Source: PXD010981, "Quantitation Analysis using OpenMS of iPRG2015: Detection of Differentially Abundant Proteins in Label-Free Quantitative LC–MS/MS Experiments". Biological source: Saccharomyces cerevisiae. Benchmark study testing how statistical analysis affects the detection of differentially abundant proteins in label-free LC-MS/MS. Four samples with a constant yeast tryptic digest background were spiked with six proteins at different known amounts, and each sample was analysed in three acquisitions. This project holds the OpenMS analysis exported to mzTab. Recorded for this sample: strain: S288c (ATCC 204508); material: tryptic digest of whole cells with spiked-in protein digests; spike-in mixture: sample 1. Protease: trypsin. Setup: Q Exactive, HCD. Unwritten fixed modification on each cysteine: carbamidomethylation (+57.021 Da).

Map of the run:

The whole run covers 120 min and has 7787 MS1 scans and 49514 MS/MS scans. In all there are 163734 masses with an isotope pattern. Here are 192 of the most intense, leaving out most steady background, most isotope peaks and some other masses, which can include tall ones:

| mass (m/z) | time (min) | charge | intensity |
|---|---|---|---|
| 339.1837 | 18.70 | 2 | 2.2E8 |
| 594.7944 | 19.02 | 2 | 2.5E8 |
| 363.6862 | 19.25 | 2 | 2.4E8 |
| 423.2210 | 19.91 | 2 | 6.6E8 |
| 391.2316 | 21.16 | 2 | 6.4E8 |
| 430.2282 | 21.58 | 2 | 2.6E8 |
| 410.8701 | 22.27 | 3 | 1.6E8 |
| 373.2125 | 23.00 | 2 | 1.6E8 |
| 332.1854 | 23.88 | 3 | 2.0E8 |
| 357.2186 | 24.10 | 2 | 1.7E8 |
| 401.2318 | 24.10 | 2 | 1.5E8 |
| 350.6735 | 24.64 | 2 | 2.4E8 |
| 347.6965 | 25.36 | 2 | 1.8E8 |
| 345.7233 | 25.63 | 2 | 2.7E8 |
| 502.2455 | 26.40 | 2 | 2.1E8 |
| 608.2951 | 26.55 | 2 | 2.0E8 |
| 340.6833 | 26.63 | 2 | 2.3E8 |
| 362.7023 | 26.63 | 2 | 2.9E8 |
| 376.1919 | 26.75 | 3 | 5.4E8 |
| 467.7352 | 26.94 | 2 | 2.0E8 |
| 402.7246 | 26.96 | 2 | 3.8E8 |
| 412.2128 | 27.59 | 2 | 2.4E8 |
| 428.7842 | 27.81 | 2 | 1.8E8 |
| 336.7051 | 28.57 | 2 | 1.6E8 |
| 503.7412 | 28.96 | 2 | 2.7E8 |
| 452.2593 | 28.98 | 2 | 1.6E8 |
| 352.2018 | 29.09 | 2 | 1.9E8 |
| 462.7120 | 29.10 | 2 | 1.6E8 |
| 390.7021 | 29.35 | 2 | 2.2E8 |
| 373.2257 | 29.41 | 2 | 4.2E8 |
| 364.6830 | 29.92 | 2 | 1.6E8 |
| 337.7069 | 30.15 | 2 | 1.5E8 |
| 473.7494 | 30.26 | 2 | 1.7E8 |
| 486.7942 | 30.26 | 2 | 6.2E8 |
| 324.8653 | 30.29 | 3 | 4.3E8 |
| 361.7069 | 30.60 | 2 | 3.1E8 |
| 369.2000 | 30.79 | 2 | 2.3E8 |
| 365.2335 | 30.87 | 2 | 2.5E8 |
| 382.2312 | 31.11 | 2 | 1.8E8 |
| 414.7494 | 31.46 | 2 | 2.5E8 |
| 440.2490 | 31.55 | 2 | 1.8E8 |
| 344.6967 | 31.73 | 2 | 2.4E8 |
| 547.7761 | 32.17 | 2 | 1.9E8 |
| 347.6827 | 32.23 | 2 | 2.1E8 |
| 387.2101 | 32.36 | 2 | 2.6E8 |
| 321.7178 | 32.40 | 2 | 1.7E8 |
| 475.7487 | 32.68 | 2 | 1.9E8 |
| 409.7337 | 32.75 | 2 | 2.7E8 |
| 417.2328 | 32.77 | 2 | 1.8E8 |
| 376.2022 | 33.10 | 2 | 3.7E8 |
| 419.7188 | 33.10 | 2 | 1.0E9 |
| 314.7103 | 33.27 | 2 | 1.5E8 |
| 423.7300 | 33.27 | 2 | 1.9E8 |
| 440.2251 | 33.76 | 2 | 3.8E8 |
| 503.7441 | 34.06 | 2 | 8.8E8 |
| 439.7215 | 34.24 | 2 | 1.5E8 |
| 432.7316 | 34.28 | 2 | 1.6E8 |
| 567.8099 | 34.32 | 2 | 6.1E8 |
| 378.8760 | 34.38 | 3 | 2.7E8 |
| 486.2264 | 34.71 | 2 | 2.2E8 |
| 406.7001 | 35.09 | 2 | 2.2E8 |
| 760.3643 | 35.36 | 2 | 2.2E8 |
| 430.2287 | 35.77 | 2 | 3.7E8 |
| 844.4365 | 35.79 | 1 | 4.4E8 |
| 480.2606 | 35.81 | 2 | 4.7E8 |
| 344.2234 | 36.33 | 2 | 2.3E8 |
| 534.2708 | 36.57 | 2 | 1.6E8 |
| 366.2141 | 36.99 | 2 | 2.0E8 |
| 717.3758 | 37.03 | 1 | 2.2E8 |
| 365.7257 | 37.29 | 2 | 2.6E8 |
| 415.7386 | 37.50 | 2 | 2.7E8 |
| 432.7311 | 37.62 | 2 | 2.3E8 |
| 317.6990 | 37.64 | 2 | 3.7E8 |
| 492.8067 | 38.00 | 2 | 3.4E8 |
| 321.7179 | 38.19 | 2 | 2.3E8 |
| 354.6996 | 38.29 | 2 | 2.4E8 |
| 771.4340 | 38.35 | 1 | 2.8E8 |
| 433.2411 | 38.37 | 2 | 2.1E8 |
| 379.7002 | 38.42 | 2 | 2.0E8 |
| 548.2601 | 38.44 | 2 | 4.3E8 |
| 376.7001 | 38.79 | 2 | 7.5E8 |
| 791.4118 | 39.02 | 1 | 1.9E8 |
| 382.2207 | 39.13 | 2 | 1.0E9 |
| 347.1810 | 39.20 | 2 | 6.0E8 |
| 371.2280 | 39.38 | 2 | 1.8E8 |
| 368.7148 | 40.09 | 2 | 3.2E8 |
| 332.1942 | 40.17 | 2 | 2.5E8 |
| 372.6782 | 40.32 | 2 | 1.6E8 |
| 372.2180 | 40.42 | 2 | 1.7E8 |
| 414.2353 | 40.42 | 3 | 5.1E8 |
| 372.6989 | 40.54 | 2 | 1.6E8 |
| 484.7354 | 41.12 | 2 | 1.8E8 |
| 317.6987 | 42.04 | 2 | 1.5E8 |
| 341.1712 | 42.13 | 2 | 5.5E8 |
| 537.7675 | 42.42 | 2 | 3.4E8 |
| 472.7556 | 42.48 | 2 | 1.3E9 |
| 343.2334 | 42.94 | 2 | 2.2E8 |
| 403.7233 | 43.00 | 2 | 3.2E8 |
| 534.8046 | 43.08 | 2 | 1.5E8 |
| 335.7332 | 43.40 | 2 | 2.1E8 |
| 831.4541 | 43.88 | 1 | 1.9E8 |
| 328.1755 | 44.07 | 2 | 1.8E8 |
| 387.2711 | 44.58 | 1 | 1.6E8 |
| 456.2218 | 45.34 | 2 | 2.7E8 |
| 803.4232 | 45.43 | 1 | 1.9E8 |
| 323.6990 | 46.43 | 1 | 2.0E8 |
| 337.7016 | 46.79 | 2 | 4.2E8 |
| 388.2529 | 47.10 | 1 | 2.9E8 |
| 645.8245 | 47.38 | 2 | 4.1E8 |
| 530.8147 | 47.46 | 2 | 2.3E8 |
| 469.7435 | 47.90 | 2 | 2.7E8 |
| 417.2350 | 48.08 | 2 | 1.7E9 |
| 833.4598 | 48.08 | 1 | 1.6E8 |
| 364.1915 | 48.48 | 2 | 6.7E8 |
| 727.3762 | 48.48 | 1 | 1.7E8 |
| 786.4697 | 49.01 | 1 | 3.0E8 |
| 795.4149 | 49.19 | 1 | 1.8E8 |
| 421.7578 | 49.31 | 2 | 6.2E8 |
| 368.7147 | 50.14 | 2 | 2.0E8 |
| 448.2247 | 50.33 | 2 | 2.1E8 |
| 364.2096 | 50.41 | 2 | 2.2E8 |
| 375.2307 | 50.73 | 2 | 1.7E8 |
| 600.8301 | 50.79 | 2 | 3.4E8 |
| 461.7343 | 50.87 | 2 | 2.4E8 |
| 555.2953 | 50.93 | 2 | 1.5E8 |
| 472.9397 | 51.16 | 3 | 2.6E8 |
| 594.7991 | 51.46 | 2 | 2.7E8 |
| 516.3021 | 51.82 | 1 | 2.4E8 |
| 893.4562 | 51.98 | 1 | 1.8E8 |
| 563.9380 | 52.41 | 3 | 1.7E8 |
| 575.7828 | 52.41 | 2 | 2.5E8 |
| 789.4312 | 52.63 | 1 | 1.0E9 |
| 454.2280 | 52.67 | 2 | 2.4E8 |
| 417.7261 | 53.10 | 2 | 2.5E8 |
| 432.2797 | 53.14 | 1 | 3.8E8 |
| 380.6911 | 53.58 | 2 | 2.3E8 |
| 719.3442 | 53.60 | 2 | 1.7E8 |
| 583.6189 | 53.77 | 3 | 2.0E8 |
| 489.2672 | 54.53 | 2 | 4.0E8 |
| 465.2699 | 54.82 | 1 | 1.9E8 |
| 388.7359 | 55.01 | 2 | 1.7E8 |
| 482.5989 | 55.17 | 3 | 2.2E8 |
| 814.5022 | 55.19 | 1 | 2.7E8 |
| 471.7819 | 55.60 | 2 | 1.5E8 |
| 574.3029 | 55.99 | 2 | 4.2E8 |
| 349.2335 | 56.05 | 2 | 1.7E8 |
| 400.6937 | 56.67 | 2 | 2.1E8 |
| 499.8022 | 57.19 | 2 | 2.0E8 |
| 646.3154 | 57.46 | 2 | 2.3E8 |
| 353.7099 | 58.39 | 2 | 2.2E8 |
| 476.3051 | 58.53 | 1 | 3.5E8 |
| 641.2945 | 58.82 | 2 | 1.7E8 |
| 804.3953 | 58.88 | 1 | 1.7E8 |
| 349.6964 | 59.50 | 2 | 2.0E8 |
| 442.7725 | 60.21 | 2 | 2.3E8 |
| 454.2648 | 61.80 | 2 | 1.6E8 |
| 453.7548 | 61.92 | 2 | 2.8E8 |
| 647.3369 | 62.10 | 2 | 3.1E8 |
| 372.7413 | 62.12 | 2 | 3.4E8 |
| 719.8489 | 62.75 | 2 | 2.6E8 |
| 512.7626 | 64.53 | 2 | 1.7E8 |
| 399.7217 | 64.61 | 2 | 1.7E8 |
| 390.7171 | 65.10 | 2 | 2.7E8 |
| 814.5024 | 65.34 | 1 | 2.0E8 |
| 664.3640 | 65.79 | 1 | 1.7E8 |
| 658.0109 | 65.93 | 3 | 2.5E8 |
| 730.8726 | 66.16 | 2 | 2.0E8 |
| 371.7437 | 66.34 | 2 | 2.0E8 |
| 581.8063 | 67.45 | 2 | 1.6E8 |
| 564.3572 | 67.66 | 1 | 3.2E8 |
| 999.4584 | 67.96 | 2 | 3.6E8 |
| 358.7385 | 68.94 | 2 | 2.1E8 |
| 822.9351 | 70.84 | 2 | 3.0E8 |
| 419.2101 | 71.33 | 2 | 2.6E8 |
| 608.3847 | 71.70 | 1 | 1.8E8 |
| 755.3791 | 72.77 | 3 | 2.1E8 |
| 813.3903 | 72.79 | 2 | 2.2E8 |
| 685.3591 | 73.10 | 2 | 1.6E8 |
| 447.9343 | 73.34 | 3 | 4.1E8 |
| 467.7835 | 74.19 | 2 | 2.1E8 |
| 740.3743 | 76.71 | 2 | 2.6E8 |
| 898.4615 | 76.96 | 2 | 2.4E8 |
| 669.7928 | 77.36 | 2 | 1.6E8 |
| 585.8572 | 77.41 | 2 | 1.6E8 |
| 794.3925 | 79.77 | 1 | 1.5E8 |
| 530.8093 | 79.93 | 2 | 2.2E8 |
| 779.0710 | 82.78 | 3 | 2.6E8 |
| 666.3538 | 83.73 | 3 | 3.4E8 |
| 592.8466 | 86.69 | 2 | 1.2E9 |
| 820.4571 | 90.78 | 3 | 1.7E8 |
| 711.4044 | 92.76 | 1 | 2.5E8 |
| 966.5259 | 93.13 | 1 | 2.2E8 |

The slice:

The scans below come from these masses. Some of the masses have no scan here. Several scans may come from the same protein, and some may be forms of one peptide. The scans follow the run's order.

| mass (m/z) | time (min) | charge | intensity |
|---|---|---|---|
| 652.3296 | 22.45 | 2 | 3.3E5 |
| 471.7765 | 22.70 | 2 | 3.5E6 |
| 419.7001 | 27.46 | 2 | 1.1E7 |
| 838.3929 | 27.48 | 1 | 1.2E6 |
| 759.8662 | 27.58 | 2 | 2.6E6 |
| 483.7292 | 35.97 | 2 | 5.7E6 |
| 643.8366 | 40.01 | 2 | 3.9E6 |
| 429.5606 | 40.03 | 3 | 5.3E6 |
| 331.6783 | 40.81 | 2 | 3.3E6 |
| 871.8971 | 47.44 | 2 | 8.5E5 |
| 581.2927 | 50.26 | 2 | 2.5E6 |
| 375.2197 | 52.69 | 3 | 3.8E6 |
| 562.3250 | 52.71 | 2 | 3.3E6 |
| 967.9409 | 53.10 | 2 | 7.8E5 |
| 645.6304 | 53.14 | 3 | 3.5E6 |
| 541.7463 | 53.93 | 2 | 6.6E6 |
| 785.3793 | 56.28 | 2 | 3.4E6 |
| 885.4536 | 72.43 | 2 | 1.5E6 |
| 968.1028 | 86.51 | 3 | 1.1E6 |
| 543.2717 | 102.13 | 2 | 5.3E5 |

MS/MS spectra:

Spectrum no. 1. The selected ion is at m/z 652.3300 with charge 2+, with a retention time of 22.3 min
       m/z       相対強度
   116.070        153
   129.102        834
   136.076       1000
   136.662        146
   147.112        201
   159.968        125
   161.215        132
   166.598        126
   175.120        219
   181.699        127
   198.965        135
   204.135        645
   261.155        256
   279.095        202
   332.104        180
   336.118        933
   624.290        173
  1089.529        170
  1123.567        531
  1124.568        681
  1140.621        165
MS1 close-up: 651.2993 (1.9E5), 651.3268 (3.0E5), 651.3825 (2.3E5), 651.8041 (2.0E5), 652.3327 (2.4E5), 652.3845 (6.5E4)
Potential peptides: none found

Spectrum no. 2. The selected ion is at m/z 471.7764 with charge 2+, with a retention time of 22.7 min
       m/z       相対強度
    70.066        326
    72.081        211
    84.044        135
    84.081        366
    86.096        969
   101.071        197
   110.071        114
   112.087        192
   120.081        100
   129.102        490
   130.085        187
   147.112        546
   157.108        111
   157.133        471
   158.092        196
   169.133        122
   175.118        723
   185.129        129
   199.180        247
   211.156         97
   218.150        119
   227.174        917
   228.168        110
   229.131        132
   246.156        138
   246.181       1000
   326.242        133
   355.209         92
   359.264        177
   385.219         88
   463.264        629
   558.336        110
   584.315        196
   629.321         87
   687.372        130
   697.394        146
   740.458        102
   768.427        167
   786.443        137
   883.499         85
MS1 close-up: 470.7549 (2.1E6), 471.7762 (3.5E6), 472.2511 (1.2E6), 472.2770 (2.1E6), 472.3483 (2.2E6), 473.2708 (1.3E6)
Potential peptides: {"RVEAQLAR": "99%"}
From: Transcription factor SPN1 (SPN1, Q06505)
Interpreted peaks:
72.081: imm. V
84.044: imm. E-18
86.096: imm. L/I
101.071: imm. Q
112.087: imm. R-17
157.108: y1-18
158.092: y1-17
175.118: y1
229.131: y2-17
246.156: y2
385.219: b3
463.264: parent-17(2+)
558.336: y5
584.315: b5
687.372: y6
697.394: b6
768.427: b7
786.443: y7

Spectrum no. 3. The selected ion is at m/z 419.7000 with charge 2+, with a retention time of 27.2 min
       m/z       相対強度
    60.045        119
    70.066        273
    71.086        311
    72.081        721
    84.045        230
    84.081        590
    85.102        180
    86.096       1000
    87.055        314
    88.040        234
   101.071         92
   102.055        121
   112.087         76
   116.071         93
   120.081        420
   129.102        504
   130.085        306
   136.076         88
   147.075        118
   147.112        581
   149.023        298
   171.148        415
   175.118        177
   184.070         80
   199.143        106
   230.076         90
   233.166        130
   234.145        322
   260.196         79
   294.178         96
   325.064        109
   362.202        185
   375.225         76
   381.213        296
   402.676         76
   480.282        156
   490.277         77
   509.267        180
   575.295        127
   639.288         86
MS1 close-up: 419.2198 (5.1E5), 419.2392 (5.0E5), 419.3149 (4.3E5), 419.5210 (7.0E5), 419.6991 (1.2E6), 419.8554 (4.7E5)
Potential peptides: {"NDEVFSK": "99%"}
From: Protein APA1 (APA1, P16550)
Interpreted peaks:
60.045: imm. S
72.081: imm. V
84.045: imm. E-18
84.081: imm. K-17
87.055: a1
88.040: imm. D
102.055: imm. E
120.081: imm. F
129.102: y1-18
130.085: y1-17
147.112: y1
230.076: b2
234.145: y2
381.213: y3
480.282: y4

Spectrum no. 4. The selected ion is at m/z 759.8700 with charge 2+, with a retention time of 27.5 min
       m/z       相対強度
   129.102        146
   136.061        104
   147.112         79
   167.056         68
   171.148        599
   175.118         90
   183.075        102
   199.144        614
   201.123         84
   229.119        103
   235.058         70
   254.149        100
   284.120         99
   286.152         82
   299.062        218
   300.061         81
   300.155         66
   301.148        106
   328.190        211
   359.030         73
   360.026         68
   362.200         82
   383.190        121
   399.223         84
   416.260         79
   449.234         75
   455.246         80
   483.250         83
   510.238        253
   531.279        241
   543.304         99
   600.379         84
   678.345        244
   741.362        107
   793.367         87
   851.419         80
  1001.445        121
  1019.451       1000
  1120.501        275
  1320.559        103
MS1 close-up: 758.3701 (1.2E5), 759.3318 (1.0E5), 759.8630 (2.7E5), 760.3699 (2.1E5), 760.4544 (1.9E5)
Potential peptides: {"VVEATPEDGTASSQK": "90%"}
From: Transcription factor SPN1 (SPN1, Q06505)
Interpreted peaks:
129.102: y1-18
147.112: y1
171.148: a2
199.144: b2
201.123: int VE-28
229.119: int VE
300.155: int VEA
328.190: b3
362.200: y3
399.223: b4
449.234: y4
510.238: y10(2+)
678.345: y7
793.367: y8
1001.445: y10-18
1019.451: y10
1120.501: y11

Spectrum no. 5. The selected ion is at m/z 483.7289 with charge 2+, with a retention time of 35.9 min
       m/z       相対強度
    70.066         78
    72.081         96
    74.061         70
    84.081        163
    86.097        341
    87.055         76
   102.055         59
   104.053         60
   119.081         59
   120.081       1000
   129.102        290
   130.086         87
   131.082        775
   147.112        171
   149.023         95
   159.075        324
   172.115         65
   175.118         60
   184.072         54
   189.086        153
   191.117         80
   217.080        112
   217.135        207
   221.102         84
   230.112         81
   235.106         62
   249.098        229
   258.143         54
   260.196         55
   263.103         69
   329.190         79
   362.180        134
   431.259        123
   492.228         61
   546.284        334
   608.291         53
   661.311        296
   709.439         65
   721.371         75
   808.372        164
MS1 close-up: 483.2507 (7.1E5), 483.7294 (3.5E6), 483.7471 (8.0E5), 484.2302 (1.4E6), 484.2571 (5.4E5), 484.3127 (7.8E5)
Potential peptides: {"SAFDN(+0.98)GNLK": "98%"}
From: Protein APA1 (APA1, P16550)
Interpreted peaks:
84.081: imm. K-17
86.097: imm. L/I
87.055: imm. N
120.081: imm. F
129.102: y1-18
130.086: y1-17
131.082: a2
147.112: y1
159.075: b2
235.106: int FD-28
260.196: y2
263.103: int FD
431.259: y4
546.284: y5
661.311: y6
808.372: y7

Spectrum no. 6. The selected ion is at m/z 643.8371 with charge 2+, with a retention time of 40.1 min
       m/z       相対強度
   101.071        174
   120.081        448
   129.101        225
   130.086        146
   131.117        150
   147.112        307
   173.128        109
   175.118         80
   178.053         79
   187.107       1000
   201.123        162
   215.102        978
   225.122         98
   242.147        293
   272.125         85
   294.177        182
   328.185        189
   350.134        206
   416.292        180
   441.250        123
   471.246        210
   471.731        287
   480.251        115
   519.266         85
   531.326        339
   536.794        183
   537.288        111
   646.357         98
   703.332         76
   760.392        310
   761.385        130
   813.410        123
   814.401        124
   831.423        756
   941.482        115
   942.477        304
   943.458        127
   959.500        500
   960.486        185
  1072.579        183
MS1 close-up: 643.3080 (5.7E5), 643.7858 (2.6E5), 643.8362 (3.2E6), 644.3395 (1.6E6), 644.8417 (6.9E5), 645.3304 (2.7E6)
Potential peptides: {"DVIQANDDRLK": "99%"}
From: Multisite-specific tRNA:(cytosine-C(5))-methyltransferase (NCL1, P38205)
Interpreted peaks:
101.071: imm. Q
129.101: y1-18
130.086: y1-17
147.112: y1
187.107: a2
215.102: b2
242.147: int IQ
328.185: b3
416.292: y3
471.246: y8-18(2+)
471.731: y8-17(2+)
480.251: y8(2+)
531.326: y4
536.794: y9(2+)
646.357: y5
760.392: y6
813.410: y7-18
814.401: y7-17
831.423: y7
941.482: y8-18
942.477: y8-17
959.500: y8
1072.579: y9

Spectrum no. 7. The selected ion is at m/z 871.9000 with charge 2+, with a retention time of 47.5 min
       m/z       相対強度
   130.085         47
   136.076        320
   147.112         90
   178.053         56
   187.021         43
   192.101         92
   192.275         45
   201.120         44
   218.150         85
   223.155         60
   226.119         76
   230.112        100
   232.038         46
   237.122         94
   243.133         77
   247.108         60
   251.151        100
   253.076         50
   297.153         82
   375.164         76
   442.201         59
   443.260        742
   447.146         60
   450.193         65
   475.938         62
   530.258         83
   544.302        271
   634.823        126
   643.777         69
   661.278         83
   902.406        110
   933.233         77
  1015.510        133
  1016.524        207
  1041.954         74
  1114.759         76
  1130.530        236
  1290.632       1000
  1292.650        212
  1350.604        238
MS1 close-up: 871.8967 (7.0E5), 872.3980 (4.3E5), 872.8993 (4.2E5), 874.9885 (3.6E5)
Potential peptides: {"YTQGYDLNEDTPQAK": "90%"}
From: 25S rRNA (uridine(2634)-N(3))-methyltransferase (BMT5, P40493)
Interpreted peaks:
130.085: y1-17
136.076: imm. Y
147.112: y1
201.120: y2-17
218.150: y2
226.119: int PQ
230.112: int TQ
237.122: a2
247.108: b2-18
297.153: int PQA
375.164: b3-18
443.260: y4
450.193: b4
544.302: y5
902.406: y8
1015.510: y9
1130.530: y10
1350.604: y12

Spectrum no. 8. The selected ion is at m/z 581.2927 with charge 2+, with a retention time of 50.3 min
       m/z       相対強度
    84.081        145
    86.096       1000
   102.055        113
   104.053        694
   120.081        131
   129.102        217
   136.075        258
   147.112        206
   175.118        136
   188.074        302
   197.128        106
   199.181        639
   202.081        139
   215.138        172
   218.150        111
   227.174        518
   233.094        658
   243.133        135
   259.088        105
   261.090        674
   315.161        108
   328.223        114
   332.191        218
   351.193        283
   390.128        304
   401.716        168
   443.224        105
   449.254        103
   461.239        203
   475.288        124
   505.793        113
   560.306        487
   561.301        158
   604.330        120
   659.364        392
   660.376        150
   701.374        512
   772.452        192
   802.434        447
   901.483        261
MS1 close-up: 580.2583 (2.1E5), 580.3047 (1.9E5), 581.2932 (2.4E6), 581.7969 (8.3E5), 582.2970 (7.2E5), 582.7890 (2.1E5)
Potential peptides: {"MEELVVENAK": "99%"}
From: Glyoxylate reductase 1 (GOR1, P53839)
Interpreted peaks:
84.081: imm. K-17
86.096: imm. L/I
102.055: imm. E
104.053: imm. M
129.102: y1-18
147.112: y1
215.138: int EL-28
218.150: y2
233.094: a2
243.133: int EL
261.090: b2
315.161: y3-17
332.191: y3
390.128: b3
443.224: y4-18
461.239: y4
560.306: y5
659.364: y6
772.452: y7
901.483: y8

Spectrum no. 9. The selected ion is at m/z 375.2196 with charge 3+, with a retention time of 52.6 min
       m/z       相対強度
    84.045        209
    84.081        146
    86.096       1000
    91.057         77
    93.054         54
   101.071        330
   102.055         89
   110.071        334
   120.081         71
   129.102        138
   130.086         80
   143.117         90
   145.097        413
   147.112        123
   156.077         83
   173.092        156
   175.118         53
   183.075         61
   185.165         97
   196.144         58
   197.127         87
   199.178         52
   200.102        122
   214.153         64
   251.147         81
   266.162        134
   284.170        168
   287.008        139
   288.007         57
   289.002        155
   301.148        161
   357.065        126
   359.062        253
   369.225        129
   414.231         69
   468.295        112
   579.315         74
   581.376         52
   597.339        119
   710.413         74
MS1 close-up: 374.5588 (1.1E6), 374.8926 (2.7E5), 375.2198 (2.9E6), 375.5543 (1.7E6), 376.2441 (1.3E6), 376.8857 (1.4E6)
Potential peptides: {"TAQLIEALHK": "99%"}
From: Multisite-specific tRNA:(cytosine-C(5))-methyltransferase (NCL1, P38205)
Interpreted peaks:
84.045: imm. E-18
84.081: imm. K-17
86.096: imm. L/I
101.071: imm. Q
102.055: imm. E
110.071: imm. H
129.102: y1-18
130.086: y1-17
145.097: a2
147.112: y1
173.092: b2
200.102: int AQ
251.147: int LH
266.162: y2-18
284.170: y2
301.148: b3
414.231: b4
468.295: y4
579.315: y5-18
597.339: y5
710.413: y6

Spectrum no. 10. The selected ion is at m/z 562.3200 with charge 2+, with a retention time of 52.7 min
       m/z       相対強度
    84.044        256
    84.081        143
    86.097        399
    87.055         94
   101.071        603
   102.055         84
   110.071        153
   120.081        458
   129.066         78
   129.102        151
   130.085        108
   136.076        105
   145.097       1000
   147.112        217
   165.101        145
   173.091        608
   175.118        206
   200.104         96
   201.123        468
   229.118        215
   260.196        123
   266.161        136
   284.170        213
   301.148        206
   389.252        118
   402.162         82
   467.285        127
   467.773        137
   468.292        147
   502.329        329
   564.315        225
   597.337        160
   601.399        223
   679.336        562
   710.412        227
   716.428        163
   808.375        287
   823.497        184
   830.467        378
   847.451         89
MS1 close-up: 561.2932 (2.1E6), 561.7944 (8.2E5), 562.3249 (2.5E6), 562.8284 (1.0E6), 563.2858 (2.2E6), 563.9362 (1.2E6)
Same neutral mass as scan 9, in a different charge state and at about the same time. Recurring here: that scan's b2, b3, y1, y2, y4, y5 and y6.
Potential peptides: {"TAQLIEALHK": "90%"}
From: Multisite-specific tRNA:(cytosine-C(5))-methyltransferase (NCL1, P38205)
Interpreted peaks:
84.044: imm. E-18
84.081: imm. K-17
86.097: imm. L/I
101.071: imm. Q
102.055: imm. E
110.071: imm. H
129.102: y1-18
130.085: y1-17
145.097: a2
147.112: y1
173.091: b2
266.161: y2-18
284.170: y2
301.148: b3
467.285: y8-18(2+)
467.773: y8-17(2+)
468.292: y4
597.337: y5
710.412: y6
823.497: y7

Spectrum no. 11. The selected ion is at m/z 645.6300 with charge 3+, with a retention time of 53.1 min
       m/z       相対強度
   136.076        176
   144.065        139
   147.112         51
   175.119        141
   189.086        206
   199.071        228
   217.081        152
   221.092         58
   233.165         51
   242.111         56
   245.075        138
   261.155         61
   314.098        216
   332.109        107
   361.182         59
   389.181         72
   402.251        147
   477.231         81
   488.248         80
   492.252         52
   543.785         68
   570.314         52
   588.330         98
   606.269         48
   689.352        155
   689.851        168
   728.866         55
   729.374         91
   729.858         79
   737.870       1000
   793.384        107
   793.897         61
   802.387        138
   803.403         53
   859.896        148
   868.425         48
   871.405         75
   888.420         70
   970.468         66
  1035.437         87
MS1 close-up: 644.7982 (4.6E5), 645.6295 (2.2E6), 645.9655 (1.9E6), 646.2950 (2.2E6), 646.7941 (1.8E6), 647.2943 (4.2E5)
Potential peptides: {"DTDEPSGFVVANDADARR": "99%"}
From: Multisite-specific tRNA:(cytosine-C(5))-methyltransferase (NCL1, P38205)
Interpreted peaks:
175.119: y1
189.086: a2
199.071: b2-18
217.081: b2
242.111: int PSG
245.075: int DE
314.098: b3-18
332.109: b3
389.181: int PSGF
402.251: y3
488.248: int PSGFV
543.785: y10(2+)
570.314: y5-18
588.330: y5
689.352: y13(2+)
689.851: y13(2+) isotope
728.866: y14-18(2+)
729.374: y14-17(2+)
737.870: y14(2+)
793.384: y15-18(2+)
793.897: y15-17(2+)
802.387: y15(2+)
859.896: y16(2+)
871.405: y8-17
888.420: y8
970.468: y9-17

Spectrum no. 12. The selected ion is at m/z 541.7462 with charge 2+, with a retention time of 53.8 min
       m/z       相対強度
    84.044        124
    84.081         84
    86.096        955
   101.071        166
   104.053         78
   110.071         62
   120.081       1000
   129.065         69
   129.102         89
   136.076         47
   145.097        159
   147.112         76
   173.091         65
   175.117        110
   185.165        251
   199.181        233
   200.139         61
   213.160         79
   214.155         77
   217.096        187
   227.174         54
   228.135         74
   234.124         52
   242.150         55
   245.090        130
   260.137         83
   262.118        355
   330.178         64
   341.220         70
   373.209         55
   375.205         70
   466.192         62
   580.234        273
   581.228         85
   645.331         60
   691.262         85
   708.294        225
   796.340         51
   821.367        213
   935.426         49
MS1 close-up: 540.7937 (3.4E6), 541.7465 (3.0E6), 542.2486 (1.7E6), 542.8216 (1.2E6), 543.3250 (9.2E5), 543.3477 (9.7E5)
Potential peptides: {"FNLQNCMR": "99%"}
From: Multisite-specific tRNA:(cytosine-C(5))-methyltransferase (NCL1, P38205)
Interpreted peaks:
84.044: imm. Q-17
86.096: imm. L/I
101.071: imm. Q
104.053: imm. M
120.081: imm. F
175.117: y1
200.139: int NL-28
214.155: int LQ-28
228.135: int NL
234.124: a2
242.150: int LQ
245.090: b2-17
262.118: b2
375.205: b3
466.192: y3
580.234: y4
691.262: y5-17
708.294: y5
821.367: y6
935.426: y7

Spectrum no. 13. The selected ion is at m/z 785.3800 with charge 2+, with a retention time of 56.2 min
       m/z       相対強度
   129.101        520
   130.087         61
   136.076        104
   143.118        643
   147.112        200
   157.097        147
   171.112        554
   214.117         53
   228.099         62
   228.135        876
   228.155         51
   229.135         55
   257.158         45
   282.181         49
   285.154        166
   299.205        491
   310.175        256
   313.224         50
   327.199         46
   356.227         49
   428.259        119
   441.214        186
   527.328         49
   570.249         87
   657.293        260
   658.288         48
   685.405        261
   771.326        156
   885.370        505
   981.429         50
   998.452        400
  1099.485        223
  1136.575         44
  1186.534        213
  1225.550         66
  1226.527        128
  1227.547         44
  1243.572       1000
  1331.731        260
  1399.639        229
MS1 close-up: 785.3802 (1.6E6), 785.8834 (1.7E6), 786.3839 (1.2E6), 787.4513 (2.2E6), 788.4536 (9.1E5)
Potential peptides: {"AVGVGSTLNNSEMYK": "99%"}
From: Transcription factor SPN1 (SPN1, Q06505)
Interpreted peaks:
129.101: y1-18
130.087: y1-17
136.076: imm. Y
143.118: a2
147.112: y1
157.097: int VG
171.112: b2
214.117: int GVG
228.135: b3
299.205: a4
310.175: y2
327.199: b4
441.214: y3
570.249: y4
657.293: y5
771.326: y6
885.370: y7
981.429: y8-17
998.452: y8
1099.485: y9
1186.534: y10
1225.550: y11-18
1226.527: y11-17
1243.572: y11
1399.639: y13

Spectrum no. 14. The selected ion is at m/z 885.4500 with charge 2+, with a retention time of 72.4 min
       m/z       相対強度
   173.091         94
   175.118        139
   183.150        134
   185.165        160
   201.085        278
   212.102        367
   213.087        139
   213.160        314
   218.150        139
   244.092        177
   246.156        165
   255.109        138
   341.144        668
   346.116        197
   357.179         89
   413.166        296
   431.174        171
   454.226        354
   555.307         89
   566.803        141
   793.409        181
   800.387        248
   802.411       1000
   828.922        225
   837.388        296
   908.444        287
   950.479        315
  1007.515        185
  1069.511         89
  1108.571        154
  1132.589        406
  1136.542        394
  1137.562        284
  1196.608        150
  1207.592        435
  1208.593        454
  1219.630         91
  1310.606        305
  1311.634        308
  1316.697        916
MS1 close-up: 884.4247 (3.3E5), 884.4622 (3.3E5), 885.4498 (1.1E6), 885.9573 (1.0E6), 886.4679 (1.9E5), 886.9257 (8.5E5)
Potential peptides: {"IPNEPSPGYNIEQLAK": "90%"}
From: tRNA N6-adenosine threonylcarbamoyltransferase (KAE1, P36132)
Interpreted peaks:
183.150: a2
218.150: y2
341.144: int PNE
357.179: int NIE
454.226: b4
566.803: y10(2+)
828.922: y15(2+)
1069.511: b10
1132.589: y10
1219.630: y11
1311.634: b12
1316.697: y12

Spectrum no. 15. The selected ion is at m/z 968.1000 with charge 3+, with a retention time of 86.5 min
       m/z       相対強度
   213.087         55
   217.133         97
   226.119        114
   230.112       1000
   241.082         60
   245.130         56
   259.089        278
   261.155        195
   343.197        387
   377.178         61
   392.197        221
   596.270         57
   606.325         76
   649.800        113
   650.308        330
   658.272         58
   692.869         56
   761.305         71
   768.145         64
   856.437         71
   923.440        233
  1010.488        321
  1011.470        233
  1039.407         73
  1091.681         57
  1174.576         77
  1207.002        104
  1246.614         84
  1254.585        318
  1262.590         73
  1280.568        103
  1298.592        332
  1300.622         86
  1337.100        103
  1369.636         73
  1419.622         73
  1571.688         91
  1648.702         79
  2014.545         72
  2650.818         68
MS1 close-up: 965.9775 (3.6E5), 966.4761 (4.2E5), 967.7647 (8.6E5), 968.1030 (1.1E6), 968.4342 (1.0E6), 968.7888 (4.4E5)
Potential peptides: {"TQLFGSGASHVMDSDN(+0.98)PFSTSETIMNK": "85%"}
From: Protein transport protein BOS1 (BOS1, P25385)
Interpreted peaks:
213.087: b2-17
217.133: int PF-28
230.112: b2
245.130: int PF
261.155: y2
343.197: b3
392.197: y3
606.325: y5
923.440: y8
1010.488: y9
1207.002: y23(2+)
1254.585: y11
1280.568: y24(2+)
1337.100: y25(2+)
1369.636: y12
1571.688: y14
1648.702: b16

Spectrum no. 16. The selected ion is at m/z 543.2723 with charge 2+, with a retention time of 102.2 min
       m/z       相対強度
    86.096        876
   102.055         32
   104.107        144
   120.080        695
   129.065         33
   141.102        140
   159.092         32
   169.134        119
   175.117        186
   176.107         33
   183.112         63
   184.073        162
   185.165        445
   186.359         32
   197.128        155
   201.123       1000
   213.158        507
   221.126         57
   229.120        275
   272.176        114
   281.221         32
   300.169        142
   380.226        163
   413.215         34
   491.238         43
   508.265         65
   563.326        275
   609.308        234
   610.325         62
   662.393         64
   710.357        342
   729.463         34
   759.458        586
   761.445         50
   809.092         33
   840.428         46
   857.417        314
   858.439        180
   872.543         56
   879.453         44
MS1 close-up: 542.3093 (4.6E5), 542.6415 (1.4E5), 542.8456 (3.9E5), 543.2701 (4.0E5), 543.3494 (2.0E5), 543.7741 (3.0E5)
Potential peptides: {"DLFTTFWR": "99%"}
From: THO complex subunit 2 (THO2, P53552)
Interpreted peaks:
86.096: imm. L/I
120.080: imm. F
159.092: imm. W
175.117: y1
201.123: a2
229.120: b2
491.238: y3-17
508.265: y3
609.308: y4
710.357: y5
857.417: y6

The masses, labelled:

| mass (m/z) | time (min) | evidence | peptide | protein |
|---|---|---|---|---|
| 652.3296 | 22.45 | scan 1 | unassigned | - |
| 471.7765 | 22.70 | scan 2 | RVEAQLAR | SPN1 |
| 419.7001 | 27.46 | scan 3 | NDEVFSK | APA1 |
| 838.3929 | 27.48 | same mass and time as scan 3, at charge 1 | NDEVFSK | APA1 |
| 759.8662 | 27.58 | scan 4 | VVEATPEDGTASSQK | SPN1 |
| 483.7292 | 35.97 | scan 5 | SAFDN(+0.98)GNLK | APA1 |
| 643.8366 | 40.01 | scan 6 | DVIQANDDRLK | NCL1 |
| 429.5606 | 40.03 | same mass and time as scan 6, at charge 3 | DVIQANDDRLK | NCL1 |
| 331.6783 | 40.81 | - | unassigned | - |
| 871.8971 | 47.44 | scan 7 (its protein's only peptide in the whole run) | YTQGYDLNEDTPQAK | BMT5 (rests on one peptide) |
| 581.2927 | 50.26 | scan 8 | MEELVVENAK | GOR1 |
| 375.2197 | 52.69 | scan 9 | TAQLIEALHK | NCL1 |
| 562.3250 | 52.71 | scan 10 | TAQLIEALHK | NCL1 |
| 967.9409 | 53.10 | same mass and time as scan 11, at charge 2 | DTDEPSGFVVANDADARR | NCL1 |
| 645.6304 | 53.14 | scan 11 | DTDEPSGFVVANDADARR | NCL1 |
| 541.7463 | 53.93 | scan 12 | FNLQNCMR | NCL1 |
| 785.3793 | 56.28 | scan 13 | AVGVGSTLNNSEMYK | SPN1 |
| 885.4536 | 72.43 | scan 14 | IPNEPSPGYNIEQLAK | KAE1 |
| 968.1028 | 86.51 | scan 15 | TQLFGSGASHVMDSDN(+0.98)PFSTSETIMNK | BOS1 |
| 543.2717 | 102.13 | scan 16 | DLFTTFWR | THO2 |

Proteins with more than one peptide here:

- Scans 2, 4 and 13: 3 peptides of Transcription factor SPN1 (SPN1, Q06505). These scans cover residues 11-25, 273-280 and 385-399 of its 410 residues.
- Scans 3 and 5: 2 peptides of Protein APA1 (APA1, P16550). These scans cover residues 17-25 and 285-291 of its 321 residues.
- Scans 6, 9, 10, 11 and 12: 4 peptides of Multisite-specific tRNA:(cytosine-C(5))-methyltransferase (NCL1, P38205). These scans cover residues 180-207, 385-392 and 509-519 of its 684 residues.